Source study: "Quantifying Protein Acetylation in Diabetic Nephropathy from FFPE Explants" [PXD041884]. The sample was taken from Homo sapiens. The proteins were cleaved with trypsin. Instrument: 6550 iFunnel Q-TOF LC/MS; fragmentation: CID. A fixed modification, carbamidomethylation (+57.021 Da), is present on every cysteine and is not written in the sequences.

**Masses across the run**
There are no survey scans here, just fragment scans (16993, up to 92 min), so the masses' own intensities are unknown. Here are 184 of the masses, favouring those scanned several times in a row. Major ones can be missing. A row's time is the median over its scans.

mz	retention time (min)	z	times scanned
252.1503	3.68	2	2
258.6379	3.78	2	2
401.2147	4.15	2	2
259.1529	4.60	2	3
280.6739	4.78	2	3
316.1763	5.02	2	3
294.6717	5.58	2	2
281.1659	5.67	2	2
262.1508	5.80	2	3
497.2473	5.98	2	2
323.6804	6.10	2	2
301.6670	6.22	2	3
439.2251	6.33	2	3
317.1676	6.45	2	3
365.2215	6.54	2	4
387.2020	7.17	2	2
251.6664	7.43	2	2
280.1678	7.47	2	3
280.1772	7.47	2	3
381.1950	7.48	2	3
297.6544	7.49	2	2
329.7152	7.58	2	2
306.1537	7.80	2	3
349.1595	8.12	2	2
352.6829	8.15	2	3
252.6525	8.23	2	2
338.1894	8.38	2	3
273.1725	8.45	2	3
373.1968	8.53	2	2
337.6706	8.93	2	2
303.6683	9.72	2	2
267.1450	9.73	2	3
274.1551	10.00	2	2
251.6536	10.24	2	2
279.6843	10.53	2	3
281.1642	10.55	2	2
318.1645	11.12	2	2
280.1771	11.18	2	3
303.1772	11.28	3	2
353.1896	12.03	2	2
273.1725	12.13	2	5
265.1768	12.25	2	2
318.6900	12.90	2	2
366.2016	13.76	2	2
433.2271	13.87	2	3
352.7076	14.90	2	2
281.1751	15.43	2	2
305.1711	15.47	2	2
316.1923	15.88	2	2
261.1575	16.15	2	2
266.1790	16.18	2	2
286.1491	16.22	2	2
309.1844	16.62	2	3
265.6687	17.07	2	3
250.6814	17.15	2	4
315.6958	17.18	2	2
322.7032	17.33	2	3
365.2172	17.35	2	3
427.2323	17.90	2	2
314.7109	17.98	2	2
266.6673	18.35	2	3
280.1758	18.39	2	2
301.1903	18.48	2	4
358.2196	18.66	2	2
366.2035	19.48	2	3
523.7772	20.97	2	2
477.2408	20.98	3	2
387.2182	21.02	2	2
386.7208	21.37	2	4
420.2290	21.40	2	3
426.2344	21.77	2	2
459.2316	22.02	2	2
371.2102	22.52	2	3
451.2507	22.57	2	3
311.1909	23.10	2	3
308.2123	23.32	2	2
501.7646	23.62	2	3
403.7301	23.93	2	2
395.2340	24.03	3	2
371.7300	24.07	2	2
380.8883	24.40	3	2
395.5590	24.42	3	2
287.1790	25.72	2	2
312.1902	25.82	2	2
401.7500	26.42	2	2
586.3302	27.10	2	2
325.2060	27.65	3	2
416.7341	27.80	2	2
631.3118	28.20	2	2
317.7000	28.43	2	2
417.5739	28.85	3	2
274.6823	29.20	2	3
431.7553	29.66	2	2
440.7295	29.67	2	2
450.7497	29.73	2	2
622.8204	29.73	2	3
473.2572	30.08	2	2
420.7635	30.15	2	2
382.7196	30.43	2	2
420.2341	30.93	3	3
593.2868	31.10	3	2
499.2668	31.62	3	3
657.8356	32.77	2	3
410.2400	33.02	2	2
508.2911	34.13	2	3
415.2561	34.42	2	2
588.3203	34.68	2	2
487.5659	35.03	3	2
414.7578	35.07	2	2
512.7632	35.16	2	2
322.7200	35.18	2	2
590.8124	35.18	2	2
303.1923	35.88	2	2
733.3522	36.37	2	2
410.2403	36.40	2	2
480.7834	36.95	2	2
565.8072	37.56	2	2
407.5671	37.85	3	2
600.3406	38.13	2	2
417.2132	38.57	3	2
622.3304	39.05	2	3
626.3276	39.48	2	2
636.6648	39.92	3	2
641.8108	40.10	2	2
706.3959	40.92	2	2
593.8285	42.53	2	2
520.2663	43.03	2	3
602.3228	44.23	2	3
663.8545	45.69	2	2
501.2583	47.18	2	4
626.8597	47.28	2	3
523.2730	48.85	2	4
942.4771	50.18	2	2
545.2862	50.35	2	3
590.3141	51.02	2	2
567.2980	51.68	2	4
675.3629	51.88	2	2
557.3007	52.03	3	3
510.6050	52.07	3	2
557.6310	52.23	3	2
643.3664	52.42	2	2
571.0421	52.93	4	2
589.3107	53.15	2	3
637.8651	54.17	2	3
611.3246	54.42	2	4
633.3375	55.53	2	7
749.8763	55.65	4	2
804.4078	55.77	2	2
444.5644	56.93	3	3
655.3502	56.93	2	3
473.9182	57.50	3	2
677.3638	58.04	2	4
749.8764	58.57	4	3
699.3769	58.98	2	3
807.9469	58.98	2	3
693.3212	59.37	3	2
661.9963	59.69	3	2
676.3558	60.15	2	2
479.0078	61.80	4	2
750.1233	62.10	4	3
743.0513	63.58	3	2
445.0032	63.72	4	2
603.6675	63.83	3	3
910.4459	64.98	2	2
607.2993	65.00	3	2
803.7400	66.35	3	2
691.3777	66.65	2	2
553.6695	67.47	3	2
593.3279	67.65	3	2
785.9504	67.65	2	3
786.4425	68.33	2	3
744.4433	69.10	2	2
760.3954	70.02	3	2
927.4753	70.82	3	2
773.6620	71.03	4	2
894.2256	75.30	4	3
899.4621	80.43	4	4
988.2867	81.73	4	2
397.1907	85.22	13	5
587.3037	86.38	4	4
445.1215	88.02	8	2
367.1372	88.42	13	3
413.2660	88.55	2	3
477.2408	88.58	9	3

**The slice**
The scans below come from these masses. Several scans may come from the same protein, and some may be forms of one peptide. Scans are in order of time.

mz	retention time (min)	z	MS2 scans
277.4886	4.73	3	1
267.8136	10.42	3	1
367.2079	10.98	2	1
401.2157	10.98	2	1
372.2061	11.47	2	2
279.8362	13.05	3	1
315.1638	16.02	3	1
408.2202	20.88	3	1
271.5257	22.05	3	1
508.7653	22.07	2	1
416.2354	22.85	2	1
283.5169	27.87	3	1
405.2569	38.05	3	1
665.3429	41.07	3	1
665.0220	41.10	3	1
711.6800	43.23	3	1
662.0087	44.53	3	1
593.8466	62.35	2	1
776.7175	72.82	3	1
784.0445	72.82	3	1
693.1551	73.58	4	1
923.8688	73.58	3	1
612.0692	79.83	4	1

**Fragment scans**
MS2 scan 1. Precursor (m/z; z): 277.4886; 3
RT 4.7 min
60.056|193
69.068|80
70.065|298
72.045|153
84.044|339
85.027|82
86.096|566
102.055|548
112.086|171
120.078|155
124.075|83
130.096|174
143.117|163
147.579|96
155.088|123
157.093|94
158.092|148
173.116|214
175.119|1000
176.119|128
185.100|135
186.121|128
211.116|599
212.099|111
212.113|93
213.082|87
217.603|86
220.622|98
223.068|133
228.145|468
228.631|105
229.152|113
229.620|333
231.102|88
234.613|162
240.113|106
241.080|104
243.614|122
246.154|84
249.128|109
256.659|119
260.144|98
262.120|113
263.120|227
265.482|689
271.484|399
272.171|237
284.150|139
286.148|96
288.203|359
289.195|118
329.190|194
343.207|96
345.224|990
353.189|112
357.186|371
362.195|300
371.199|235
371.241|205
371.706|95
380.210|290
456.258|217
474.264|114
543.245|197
Candidate: AREEGIR
Probability: 65%
Lower-ranked matches: AREEGLR, probability 35%
Mass alone cannot separate the I and L versions.
Fragments explained for the leading candidate: {"y1+": 175.12, "y3+": 345.22, "b2-NH3+": 211.12, "imm. L/I": 86.10, "imm. E": 102.06, "b2+": 228.15, "precursor-H2O+++": 271.48, "b3+": 357.19, "y2+": 288.20, "imm. E-H2O": 84.04, "y6++": 380.21, "y6-H2O++": 371.20, "b5-H2O++": 263.12, "y4-H2O+": 456.26, "y3++": 173.12, "b5+": 543.25, "a3+": 329.19, "imm. R-NH3": 112.09, "b4-H2O++": 234.61, "y1-NH3+": 158.09, "b4++": 243.61, "y4+": 474.26, "y4-H2O++": 228.63, "int(RE)": 286.15}

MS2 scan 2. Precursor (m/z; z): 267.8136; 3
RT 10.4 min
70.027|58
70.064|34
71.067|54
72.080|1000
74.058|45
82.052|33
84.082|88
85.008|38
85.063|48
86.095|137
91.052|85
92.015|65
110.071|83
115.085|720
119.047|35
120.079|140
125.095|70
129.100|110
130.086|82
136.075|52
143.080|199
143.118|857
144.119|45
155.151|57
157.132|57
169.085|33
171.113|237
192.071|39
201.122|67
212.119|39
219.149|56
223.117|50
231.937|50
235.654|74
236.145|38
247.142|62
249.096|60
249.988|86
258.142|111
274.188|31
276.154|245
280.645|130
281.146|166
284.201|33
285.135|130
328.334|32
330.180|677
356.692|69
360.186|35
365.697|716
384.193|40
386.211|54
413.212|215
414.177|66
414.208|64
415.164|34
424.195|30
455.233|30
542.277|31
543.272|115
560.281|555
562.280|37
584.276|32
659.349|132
Candidate: AAVFHEK
Probability: 99%
Peaks accounted for: {"imm. V": 72.08, "int(AV-CO)": 143.12, "a2+": 115.09, "y6++": 365.70, "y5++": 330.18, "y4+": 560.28, "y2+": 276.15, "int(AV)": 171.11, "y3+": 413.21, "b2+": 143.08, "imm. F": 120.08, "y5+": 659.35, "y4++": 280.65, "int(FH)": 285.14, "y2-H2O+": 258.14, "imm. K-NH3": 84.08, "imm. H": 110.07, "y1-NH3+": 130.09, "y6-H2O++": 356.69, "int(FHE)": 414.18, "int(VF)": 247.14, "int(VF-CO)": 219.15, "int(AV-CO) M+1": 144.12, "y4-H2O+": 542.28}

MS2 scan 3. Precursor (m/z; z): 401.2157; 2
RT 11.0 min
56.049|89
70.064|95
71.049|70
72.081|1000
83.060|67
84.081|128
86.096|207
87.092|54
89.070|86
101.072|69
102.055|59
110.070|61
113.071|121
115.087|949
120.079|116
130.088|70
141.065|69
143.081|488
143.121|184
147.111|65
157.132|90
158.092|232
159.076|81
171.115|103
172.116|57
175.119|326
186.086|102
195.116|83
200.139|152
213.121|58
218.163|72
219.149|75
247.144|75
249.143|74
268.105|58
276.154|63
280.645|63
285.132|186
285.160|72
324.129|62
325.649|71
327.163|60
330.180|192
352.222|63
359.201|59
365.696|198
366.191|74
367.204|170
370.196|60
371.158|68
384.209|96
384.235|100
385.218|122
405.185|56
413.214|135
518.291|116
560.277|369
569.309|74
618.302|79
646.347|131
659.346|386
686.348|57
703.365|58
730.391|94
The same neutral mass as scan 2, in a different charge state. Shared peaks include that scan's b2+, y2+, y3+, y4+, y4++, y5+, y5++ and y6++.
Candidate: AAVFHEK
Probability: 99%
Peaks accounted for: {"imm. V": 72.08, "a2+": 115.09, "b2+": 143.08, "y5+": 659.35, "y4+": 560.28, "y6++": 365.70, "y5++": 330.18, "int(FH)": 285.13, "y3+": 413.21, "imm. K-NH3": 84.08, "imm. F": 120.08, "y6+": 730.39, "int(VF-CO)": 219.15, "int(VF)": 247.14, "y1-NH3+": 130.09, "y1+": 147.11, "y4++": 280.65, "y2+": 276.15, "imm. H": 110.07, "imm. E": 102.06}

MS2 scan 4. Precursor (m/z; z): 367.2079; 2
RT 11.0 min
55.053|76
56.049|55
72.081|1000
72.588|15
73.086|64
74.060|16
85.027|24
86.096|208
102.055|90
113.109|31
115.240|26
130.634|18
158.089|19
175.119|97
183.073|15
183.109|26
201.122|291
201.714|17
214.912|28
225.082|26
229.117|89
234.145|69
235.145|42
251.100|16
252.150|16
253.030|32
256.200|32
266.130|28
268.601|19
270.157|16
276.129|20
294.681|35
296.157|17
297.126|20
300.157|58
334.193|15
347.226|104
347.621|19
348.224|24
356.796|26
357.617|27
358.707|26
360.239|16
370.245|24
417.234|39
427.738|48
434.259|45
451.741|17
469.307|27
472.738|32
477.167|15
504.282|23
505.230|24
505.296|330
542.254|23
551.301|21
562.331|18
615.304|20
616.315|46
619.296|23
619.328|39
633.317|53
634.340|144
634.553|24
Candidate: VEASISK
Probability: 98%
Peaks accounted for: {"imm. V": 72.08, "y5+": 505.30, "a2+": 201.12, "imm. L/I": 86.10, "y6+": 634.34, "y3+": 347.23, "imm. E": 102.06, "b2+": 229.12, "y2+": 234.15, "b3+": 300.16, "y4+": 434.26, "y4-NH3+": 417.23}

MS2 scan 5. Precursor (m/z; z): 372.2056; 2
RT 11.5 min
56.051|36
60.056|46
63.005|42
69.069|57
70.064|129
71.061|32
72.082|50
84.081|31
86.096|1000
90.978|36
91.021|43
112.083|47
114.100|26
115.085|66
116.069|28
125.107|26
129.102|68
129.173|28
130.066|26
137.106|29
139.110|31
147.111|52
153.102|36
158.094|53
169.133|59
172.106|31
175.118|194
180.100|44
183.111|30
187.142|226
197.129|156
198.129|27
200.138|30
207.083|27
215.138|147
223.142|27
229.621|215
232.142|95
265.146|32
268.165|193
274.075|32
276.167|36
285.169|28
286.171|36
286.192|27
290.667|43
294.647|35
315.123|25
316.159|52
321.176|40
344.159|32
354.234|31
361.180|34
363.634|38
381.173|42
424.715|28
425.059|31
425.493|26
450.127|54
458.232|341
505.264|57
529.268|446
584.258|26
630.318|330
Candidate: ITAPEGR
Probability: 99%
Peaks accounted for: {"imm. L/I": 86.10, "y5+": 529.27, "y4+": 458.23, "y6+": 630.32, "a2+": 187.14, "y4++": 229.62, "y1+": 175.12, "b3-H2O+": 268.17, "b2-H2O+": 197.13, "b2+": 215.14, "imm. P": 70.06, "y2+": 232.14, "y1-NH3+": 158.09, "b3+": 286.17, "y3+": 361.18, "y3-NH3+": 344.16}

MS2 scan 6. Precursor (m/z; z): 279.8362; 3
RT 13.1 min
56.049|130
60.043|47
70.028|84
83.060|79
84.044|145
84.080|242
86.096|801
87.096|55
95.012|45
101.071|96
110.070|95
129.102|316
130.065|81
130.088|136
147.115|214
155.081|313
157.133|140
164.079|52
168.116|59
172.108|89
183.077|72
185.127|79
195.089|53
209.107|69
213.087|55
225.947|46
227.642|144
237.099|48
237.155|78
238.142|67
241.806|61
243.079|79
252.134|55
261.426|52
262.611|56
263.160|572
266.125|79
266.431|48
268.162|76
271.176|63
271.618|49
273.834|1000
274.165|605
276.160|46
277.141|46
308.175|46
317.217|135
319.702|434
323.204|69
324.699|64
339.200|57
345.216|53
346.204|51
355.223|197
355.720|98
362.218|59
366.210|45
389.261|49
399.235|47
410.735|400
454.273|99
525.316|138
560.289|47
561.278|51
Candidate: QALAHGLK
Probability: 99%
Peaks accounted for: {"precursor-H2O+++": 273.83, "imm. L/I": 86.10, "precursor-NH3+++": 274.17, "y5++": 263.16, "y6++": 319.70, "y1-H2O+": 129.10, "imm. K-NH3": 84.08, "y1+": 147.12, "y7++": 355.22, "imm. Q-NH3": 84.04, "y4++": 227.64, "int(AL-CO)": 157.13, "y5+": 525.32, "y1-NH3+": 130.09, "y3+": 317.22, "y4+": 454.27, "a1+": 101.07, "imm. H": 110.07, "a2+": 172.11, "int(AL)": 185.13, "int(AHG)": 266.13, "b2-NH3+": 183.08, "int(HG)": 195.09, "b7++": 346.20, "b6-NH3+": 561.28, "b6-H2O+": 560.29, "b4-H2O+": 366.21}

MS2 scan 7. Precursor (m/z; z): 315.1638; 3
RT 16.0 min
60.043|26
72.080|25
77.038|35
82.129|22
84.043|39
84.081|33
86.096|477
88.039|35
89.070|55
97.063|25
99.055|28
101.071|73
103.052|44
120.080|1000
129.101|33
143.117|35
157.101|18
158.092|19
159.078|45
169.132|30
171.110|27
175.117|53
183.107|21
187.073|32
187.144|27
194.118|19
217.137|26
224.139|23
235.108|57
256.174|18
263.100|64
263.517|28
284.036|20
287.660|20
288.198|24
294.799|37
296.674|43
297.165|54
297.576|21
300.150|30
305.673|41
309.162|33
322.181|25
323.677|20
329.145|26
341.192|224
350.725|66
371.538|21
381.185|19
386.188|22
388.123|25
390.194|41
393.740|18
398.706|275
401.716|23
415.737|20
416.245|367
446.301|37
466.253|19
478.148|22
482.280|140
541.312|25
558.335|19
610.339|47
Candidate: FDAQGHLR
Probability: 99%
Peaks accounted for: {"imm. F": 120.08, "imm. L/I": 86.10, "y7++": 398.71, "y6++": 341.19, "y4+": 482.28, "imm. Q": 101.07, "b2+": 263.10, "a2+": 235.11, "y5-NH3++": 297.17, "y1+": 175.12, "y5+": 610.34, "y7-NH3++": 390.19, "y5++": 305.67, "imm. Q-NH3": 84.04, "imm. D": 88.04, "precursor-H2O+++": 309.16, "y2+": 288.20, "y1-NH3+": 158.09}

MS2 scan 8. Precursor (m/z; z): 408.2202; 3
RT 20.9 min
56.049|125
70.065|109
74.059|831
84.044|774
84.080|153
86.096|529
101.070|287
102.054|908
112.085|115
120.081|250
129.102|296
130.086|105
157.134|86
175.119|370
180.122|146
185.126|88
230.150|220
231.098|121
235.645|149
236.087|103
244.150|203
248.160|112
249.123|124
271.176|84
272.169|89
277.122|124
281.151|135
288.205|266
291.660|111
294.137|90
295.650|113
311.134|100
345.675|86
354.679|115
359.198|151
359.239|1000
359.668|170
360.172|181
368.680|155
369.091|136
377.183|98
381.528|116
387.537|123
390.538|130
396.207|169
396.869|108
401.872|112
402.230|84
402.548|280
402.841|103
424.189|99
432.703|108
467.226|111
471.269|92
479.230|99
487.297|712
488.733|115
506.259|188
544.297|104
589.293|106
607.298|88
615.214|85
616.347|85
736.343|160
Candidate: TKFETEQALR
Probability: 99%
Peaks accounted for: {"y3+": 359.24, "imm. E": 102.05, "a1+": 74.06, "imm. E-H2O": 84.04, "y4+": 487.30, "imm. L/I": 86.10, "y1+": 175.12, "imm. Q": 101.07, "precursor-NH3+++": 402.55, "y2+": 288.21, "imm. F": 120.08, "b2+": 230.15, "y4++": 244.15, "b4+": 506.26, "b6-NH3++": 360.17, "b6-H2O++": 359.67, "b6+": 736.34, "b6++": 368.68, "imm. K-NH3": 84.08, "y6++": 359.20, "y3++": 180.12, "int(ET)": 231.10, "y8-NH3++": 488.73, "b5-NH3++": 295.65, "b7++": 432.70, "b5-H2O+": 589.29, "b7-NH3++": 424.19, "b5+": 607.30, "y5+": 616.35, "y2-NH3+": 271.18}

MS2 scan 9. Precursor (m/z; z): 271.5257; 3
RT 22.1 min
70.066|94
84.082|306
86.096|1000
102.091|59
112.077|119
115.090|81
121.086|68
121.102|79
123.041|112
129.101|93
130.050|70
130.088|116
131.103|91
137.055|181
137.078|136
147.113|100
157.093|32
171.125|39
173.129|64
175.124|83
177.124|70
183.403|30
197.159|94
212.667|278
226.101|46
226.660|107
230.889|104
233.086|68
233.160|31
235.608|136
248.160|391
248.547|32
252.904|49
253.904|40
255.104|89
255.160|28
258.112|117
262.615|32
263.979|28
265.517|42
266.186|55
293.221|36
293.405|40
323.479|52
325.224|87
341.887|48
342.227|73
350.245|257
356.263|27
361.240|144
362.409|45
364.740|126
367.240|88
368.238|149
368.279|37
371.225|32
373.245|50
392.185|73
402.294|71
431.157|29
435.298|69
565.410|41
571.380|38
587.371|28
Candidate: LKPILTK
Probability: 95%
Peaks accounted for: {"imm. L/I": 86.10, "y2+": 248.16, "imm. K-NH3": 84.08, "y6++": 350.25, "y3+": 361.24, "y1-NH3+": 130.09, "y1+": 147.11, "imm. P": 70.07, "y1-H2O+": 129.10, "b6-NH3++": 325.22, "b4-NH3+": 435.30, "precursor-H2O+++": 265.52, "b5+": 565.41, "y5+": 571.38}

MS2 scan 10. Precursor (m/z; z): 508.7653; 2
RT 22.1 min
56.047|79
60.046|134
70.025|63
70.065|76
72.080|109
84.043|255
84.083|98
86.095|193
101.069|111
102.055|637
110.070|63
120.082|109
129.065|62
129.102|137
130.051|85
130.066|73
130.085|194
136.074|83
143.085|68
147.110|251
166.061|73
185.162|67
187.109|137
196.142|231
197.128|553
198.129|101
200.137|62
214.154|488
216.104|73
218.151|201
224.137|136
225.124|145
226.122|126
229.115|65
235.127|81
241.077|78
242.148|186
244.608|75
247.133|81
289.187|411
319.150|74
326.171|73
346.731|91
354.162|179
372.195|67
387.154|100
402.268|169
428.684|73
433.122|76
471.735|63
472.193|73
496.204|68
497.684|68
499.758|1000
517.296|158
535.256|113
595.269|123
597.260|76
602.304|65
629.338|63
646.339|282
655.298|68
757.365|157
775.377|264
Candidate: QLEEDIAAK
Probability: 99%
Peaks accounted for: {"precursor-H2O++": 499.76, "imm. E": 102.06, "a2+": 214.15, "y3+": 289.19, "y6+": 646.34, "y7+": 775.38, "imm. E-H2O": 84.04, "y1+": 147.11, "y2+": 218.15, "y1-NH3+": 130.09, "imm. L/I": 86.10, "b2+": 242.15, "b3-NH3+": 354.16, "y4+": 402.27, "y5+": 517.30, "y7-H2O+": 757.37, "b2-NH3+": 225.12, "y1-H2O+": 129.10, "b2-H2O+": 224.14, "a1+": 101.07, "int(DI)": 229.12, "y2-H2O+": 200.14}

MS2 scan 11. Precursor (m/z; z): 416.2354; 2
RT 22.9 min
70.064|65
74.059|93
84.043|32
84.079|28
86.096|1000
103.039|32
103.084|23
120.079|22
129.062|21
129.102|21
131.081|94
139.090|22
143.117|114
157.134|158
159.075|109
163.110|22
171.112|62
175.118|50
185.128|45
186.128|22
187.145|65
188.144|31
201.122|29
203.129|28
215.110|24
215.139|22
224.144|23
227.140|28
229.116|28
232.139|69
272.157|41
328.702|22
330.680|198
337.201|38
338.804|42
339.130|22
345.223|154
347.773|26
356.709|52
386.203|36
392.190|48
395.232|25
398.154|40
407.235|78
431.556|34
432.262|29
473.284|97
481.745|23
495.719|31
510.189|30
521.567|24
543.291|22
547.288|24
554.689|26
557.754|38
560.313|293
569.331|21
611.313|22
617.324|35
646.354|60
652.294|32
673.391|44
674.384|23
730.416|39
Candidate: TGLSQLGR
Probability: 99%
Peaks accounted for: {"imm. L/I": 86.10, "y5+": 560.31, "y3+": 345.22, "int(GL-CO)": 143.12, "b2+": 159.08, "y4+": 473.28, "a2+": 131.08, "a1+": 74.06, "y2+": 232.14, "int(GL)": 171.11, "y7-H2O++": 356.71, "y1+": 175.12, "y6+": 673.39, "b3+": 272.16, "y7+": 730.42, "y6++": 337.20, "int(GLSQ)": 386.20, "imm. Q-NH3": 84.04, "int(LS)": 201.12, "y2-NH3+": 215.11, "y5-NH3+": 543.29}

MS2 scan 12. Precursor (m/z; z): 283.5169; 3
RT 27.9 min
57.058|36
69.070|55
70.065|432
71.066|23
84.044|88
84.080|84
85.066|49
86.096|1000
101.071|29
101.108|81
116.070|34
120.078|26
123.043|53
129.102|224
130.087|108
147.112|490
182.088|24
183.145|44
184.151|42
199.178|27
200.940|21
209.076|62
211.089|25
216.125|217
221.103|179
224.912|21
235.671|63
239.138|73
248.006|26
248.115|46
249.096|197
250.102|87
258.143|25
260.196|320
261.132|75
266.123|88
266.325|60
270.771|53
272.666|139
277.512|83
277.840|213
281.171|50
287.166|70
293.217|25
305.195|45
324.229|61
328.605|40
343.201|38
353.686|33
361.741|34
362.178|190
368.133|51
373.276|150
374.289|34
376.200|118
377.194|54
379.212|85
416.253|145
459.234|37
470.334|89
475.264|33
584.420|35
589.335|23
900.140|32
Candidate: QHLPLIK
Probability: 99%
Peaks accounted for: {"imm. L/I": 86.10, "y1+": 147.11, "imm. P": 70.07, "y2+": 260.20, "y1-H2O+": 129.10, "precursor-NH3+++": 277.84, "b2-NH3+": 249.10, "b3-NH3+": 362.18, "y3+": 373.28, "y1-NH3+": 130.09, "y4+": 470.33, "imm. Q-NH3": 84.04, "b2+": 266.12, "b3+": 379.21, "imm. K-NH3": 84.08, "precursor-H2O+++": 277.51, "imm. K": 101.11, "y4++": 235.67, "int(LPL)": 324.23, "b2-H2O+": 248.12, "b6-NH3++": 343.20, "b4-NH3+": 459.23, "a1+": 101.07, "b5+": 589.34}

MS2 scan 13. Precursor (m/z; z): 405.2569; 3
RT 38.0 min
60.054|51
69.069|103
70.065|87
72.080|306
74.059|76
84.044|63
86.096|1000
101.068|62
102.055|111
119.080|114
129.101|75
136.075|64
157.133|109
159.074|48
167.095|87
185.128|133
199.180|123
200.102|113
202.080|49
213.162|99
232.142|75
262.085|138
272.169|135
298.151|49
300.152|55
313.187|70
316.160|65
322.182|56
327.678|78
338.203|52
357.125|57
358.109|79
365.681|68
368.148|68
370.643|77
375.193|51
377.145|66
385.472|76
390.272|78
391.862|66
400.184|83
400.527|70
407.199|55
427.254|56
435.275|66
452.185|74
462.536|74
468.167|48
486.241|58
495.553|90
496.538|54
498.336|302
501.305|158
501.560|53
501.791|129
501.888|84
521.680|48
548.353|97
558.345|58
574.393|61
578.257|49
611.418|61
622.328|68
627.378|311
Candidate: no confident match

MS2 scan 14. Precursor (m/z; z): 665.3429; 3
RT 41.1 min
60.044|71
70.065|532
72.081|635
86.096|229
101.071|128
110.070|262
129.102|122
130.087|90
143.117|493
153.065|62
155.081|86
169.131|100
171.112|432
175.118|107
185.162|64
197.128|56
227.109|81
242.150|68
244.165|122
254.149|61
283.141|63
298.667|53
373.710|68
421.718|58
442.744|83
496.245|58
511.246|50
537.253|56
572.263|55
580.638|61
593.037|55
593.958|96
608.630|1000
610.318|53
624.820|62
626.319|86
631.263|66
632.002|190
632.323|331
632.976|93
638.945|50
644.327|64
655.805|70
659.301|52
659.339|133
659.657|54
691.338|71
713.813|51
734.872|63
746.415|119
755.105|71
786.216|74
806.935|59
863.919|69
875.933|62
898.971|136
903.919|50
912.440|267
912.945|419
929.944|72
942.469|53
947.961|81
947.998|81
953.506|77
Candidate: no peptide assigned

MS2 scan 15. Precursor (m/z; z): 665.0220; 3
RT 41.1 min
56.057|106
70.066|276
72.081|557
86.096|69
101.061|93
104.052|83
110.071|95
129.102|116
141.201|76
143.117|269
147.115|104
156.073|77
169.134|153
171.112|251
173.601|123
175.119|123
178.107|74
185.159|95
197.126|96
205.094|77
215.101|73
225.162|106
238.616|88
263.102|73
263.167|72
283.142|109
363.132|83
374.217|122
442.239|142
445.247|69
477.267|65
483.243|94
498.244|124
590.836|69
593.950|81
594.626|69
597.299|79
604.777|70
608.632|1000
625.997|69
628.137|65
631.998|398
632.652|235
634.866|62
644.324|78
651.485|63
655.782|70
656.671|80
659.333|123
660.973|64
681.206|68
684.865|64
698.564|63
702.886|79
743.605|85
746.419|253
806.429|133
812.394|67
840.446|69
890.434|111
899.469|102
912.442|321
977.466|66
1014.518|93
Candidate: VPGQSGVVESIGHPTLPYR
Probability: 90%
Peaks accounted for: {"imm. V": 72.08, "y18+++": 632.00, "imm. P": 70.07, "y6+": 746.42, "a2+": 169.13, "y7++": 442.24, "y15++": 806.43, "y1+": 175.12, "precursor-NH3+++": 659.33, "int(PGQ)": 283.14, "b2+": 197.13, "imm. H": 110.07, "imm. L/I": 86.10, "y12++": 684.87}

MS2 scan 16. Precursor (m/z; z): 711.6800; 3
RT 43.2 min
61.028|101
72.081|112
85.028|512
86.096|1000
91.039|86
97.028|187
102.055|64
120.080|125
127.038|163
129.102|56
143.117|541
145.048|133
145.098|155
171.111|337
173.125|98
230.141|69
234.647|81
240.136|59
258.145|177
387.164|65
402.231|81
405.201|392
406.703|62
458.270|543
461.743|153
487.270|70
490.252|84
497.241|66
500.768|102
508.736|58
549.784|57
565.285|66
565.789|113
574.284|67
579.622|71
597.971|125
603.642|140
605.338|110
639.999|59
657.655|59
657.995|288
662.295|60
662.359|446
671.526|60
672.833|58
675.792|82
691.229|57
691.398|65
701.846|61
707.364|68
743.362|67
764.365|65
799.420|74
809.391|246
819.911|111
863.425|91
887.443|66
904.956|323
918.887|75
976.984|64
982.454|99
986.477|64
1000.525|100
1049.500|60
Candidate: unknown

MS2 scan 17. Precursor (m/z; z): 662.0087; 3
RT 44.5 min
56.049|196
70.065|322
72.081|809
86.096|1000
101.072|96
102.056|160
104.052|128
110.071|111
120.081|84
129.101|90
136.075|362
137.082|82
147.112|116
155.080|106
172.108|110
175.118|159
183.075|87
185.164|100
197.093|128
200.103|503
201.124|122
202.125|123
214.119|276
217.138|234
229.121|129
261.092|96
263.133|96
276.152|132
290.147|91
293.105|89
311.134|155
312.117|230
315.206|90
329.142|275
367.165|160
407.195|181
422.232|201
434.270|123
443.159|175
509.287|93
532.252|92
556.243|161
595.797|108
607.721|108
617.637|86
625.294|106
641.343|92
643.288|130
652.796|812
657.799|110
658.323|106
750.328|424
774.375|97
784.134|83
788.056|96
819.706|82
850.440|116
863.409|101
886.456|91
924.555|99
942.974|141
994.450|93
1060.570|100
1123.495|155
Candidate: VNAGDQPGADLGPLITPQAK with a sodium ion in place of a proton (+21.982 Da) (unlocalised)
Probability: 40%
Peaks accounted for: {"imm. L/I": 86.10, "imm. V": 72.08, "imm. P": 70.07, "b2+": 214.12, "y19++": 942.97, "b2-NH3+": 197.09, "y8++": 434.27, "y2-NH3+": 201.12, "y1+": 147.11, "y17++": 850.44, "y9+": 924.56, "imm. Q": 101.07}

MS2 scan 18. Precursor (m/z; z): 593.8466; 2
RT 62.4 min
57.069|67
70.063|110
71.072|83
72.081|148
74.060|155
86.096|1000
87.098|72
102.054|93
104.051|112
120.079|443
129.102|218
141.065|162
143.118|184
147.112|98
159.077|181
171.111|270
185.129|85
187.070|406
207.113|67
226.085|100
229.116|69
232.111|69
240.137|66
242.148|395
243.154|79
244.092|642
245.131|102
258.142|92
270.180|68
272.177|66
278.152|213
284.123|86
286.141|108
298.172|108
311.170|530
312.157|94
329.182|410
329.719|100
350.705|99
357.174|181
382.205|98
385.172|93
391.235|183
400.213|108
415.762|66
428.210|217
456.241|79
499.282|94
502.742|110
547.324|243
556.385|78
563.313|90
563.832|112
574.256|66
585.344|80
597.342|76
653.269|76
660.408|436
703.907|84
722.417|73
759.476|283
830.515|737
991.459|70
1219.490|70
Candidate: ADGLAVIGVLMK
Probability: 99%
Peaks accounted for: {"imm. L/I": 86.10, "y8+": 830.52, "b3+": 244.09, "y6+": 660.41, "a4+": 329.18, "b2+": 187.07, "int(GLA)": 242.15, "y7+": 759.48, "int(GL)": 171.11, "y5+": 547.32, "y1-H2O+": 129.10, "b5+": 428.21, "y2+": 278.15, "int(GL-CO)": 143.12, "y3+": 391.24, "b4+": 357.17, "a2+": 159.08, "imm. V": 72.08, "imm. M": 104.05, "int(DGL)": 286.14, "int(LM)": 245.13, "b3-H2O+": 226.09, "y1+": 147.11, "int(LA)": 185.13, "imm. L/I M+1": 87.10, "int(VIG)": 270.18, "y8++": 415.76}

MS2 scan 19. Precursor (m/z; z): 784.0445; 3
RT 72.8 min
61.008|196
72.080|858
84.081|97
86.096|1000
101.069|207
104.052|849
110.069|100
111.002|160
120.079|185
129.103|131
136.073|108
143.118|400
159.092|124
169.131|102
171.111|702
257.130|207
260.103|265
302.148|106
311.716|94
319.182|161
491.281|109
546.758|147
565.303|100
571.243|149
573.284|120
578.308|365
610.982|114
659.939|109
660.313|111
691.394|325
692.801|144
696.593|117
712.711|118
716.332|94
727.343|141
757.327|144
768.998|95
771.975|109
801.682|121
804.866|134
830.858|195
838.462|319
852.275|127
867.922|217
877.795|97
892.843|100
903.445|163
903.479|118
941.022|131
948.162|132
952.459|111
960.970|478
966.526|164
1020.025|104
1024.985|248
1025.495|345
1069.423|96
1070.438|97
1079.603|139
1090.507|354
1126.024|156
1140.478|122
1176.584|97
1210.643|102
Candidate: no reliable match

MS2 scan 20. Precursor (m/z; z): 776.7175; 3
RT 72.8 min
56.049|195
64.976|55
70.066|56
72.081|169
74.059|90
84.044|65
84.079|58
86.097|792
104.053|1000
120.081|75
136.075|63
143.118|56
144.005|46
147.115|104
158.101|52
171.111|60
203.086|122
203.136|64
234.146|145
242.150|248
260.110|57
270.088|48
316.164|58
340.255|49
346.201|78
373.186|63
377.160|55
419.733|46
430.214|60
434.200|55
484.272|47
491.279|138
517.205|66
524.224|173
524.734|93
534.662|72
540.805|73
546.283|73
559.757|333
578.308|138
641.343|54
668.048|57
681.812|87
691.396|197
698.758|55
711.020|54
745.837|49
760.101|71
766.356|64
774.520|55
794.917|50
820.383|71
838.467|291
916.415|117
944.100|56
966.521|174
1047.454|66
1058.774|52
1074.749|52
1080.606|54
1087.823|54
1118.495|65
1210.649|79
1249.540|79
Candidate: VAMQDATAQMAMLQFISSGLSK
Probability: 99%
Peaks accounted for: {"imm. M": 104.05, "imm. L/I": 86.10, "y8+": 838.47, "int(LQ)": 242.15, "y7+": 691.40, "y9+": 966.52, "imm. V": 72.08, "y2+": 234.15, "y6+": 578.31, "y5+": 491.28, "int(AM)": 203.09, "b9+": 916.42, "y1+": 147.12, "y1++": 74.06, "b12+": 1249.54, "y11+": 1210.65, "y7++": 346.20, "imm. F": 120.08, "b10+": 1047.45, "b11+": 1118.50, "imm. Q-NH3": 84.04, "int(MLQ)": 373.19, "b2+": 171.11, "b4+": 430.21, "imm. K-NH3": 84.08, "a2+": 143.12, "y12++": 641.34, "y8++": 419.73}

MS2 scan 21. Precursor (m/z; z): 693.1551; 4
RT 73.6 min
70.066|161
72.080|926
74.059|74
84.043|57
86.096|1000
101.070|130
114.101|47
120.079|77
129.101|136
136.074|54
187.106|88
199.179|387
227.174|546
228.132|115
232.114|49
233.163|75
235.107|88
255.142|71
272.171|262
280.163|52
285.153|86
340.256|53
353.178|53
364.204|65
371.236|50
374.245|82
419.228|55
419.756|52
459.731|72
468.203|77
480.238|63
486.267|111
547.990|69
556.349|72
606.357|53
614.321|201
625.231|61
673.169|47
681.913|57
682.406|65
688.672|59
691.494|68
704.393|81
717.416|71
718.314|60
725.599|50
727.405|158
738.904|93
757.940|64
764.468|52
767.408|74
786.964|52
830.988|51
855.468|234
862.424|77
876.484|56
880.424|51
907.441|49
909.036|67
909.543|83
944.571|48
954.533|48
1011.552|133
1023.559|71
Candidate: LLLFSPSVVHLGVPLSVGVQLQDVPR
Probability: 90%
Peaks accounted for: {"imm. L/I": 86.10, "imm. V": 72.08, "b2+": 227.17, "a2+": 199.18, "y2+": 272.17, "y7+": 855.47, "y5+": 614.32, "imm. P": 70.07, "y6+": 727.41, "y9+": 1011.55, "imm. Q": 101.07, "int(VQ)": 228.13, "y4+": 486.27, "int(FS)": 235.11, "int(SV)": 187.11, "int(GVQ)": 285.15, "int(LLF)": 374.25, "y13++": 704.39, "imm. F": 120.08, "b5-H2O+": 556.35, "y2-NH3+": 255.14, "y6++": 364.20, "imm. Q-NH3": 84.04, "b13++": 681.91, "y7-H2O++": 419.23, "b3+": 340.26, "b15++": 786.96, "y3+": 371.24, "y8+": 954.53}

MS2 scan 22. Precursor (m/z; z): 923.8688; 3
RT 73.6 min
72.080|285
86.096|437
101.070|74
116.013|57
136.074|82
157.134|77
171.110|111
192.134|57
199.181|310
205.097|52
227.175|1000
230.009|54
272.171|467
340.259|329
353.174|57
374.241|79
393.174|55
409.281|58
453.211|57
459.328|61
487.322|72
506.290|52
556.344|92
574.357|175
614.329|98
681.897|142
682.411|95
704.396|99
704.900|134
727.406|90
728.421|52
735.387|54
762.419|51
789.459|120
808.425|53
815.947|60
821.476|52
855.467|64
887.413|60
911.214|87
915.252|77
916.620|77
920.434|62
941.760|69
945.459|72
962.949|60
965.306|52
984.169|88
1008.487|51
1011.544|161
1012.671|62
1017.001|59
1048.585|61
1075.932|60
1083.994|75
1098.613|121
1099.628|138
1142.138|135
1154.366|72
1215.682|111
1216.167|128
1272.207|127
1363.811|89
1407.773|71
Same neutral mass as scan 21, at another charge and at about the same time. Shared peaks include that scan's b3+, b13++, y2+, y5+, y6+, y7+, y9+ and y13++.
Candidate: LLLFSPSVVHLGVPLSVGVQLQDVPR
Probability: 90%
Peaks accounted for: {"b2+": 227.18, "y2+": 272.17, "imm. L/I": 86.10, "b3+": 340.26, "a2+": 199.18, "imm. V": 72.08, "b5+": 574.36, "y9+": 1011.54, "b13++": 681.90, "y22++": 1142.14, "y13++ M+1": 704.90, "y24++": 1272.21, "y21++": 1098.61, "y23++": 1215.68, "y13++": 704.40, "y5+": 614.33, "b5-H2O+": 556.34, "y6+": 727.41, "int(LLF)": 374.24, "imm. Q": 101.07, "b4+": 487.32, "y13+": 1407.77, "y7+": 855.47, "a4+": 459.33, "b16-H2O++": 821.48, "y9++": 506.29}

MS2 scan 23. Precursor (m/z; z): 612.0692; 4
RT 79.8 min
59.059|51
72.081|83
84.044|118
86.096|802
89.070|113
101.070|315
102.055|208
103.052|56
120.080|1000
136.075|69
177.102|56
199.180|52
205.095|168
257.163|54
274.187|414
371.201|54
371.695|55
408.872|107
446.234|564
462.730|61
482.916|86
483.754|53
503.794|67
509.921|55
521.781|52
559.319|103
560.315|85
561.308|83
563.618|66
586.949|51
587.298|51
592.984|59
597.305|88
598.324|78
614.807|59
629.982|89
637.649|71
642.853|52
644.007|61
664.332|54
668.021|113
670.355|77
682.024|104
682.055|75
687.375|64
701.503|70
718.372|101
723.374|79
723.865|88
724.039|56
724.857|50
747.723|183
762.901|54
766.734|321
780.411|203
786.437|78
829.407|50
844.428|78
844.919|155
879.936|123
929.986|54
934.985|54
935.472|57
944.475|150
Candidate: FGAQLAHIQALISGIEAQLGDVR and a calcium ion in place of two protons (+37.947 Da), position not fixed by the fragments
Probability: 40%
Peaks accounted for: {"imm. F": 120.08, "imm. L/I": 86.10, "y4+": 446.23, "y2+": 274.19, "y22+++": 766.73, "imm. Q": 101.07, "y21+++": 747.72, "b2+": 205.10, "b17++": 879.94, "imm. Q-NH3": 84.04, "y5+": 559.32, "imm. V": 72.08, "b16++": 844.43, "y6-NH3+": 670.36, "y6+": 687.38, "b18-NH3++": 935.47, "a2+": 177.10, "y20+++": 724.04, "y2-NH3+": 257.16, "b18-H2O++": 934.99, "y3-H2O+": 371.20, "b9++": 483.75}

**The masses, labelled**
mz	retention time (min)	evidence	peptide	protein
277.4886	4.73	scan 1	AREEGIR (I or L uncertain)	COL6A2 (or a close relative)
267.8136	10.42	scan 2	AAVFHEK	COL6A2
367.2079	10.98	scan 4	VEASISK	C4A (or a close relative)
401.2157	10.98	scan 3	AAVFHEK	COL6A2
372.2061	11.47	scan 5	ITAPEGR	CUBN
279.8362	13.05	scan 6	QALAHGLK	ACO2
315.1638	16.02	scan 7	FDAQGHLR	PCK1
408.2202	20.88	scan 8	TKFETEQALR	KRT19 (or a close relative)
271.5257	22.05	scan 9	LKPILTK	MME
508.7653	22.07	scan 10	QLEEDIAAK	TPM1
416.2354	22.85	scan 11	TGLSQLGR	PCK1
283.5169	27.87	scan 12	QHLPLIK	FGA
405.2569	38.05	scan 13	not assigned	-
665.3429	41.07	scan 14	not assigned	-
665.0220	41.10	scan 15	VPGQSGVVESIGHPTLPYR	CUBN
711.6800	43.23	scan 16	not assigned	-
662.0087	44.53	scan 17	VNAGDQPGADLGPLITPQAK with a sodium ion in place of a proton (+21.982 Da) (unlocalised) (only a guess)	ALDH6A1, if the peptide is right
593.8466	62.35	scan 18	ADGLAVIGVLMK	CA1
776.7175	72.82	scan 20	VAMQDATAQMAMLQFISSGLSK	ACO2
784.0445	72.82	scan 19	not assigned	-
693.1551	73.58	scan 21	LLLFSPSVVHLGVPLSVGVQLQDVPR	C4A (or a close relative)
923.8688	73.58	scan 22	LLLFSPSVVHLGVPLSVGVQLQDVPR	C4A (or a close relative)
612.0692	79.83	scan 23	FGAQLAHIQALISGIEAQLGDVR with a calcium ion in place of two protons (+37.947 Da); the site is not settled (only a guess)	KRT19 (or a close relative), if the peptide is right

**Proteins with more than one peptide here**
- Scans 1, 2 and 3: 2 peptides of Collagen alpha-2(VI) chain (COL6A2, P12110). These scans cover residues 180-186 and 994-1000 of its 1019 residues. 1 of the peptides could also come from a close relative.
- Scans 4, 21 and 22: 2 peptides of Complement C4-A (C4A, P0C0L4). These scans cover residues 23-48 and 1168-1174 of its 1744 residues. Each could also come from a close relative.
- Scans 5 and 15: 2 peptides of Cubilin (CUBN, O60494). These scans cover residues 2340-2358 and 2482-2488 of its 3623 residues.
- Scans 6 and 20: 2 peptides of Aconitate hydratase, mitochondrial (ACO2, Q99798). These scans cover residues 96-117 and 402-409 of its 780 residues.
- Scans 7 and 11: 2 peptides of Phosphoenolpyruvate carboxykinase, cytosolic [GTP] (PCK1, P35558). These scans cover residues 108-115 and 317-324 of its 622 residues.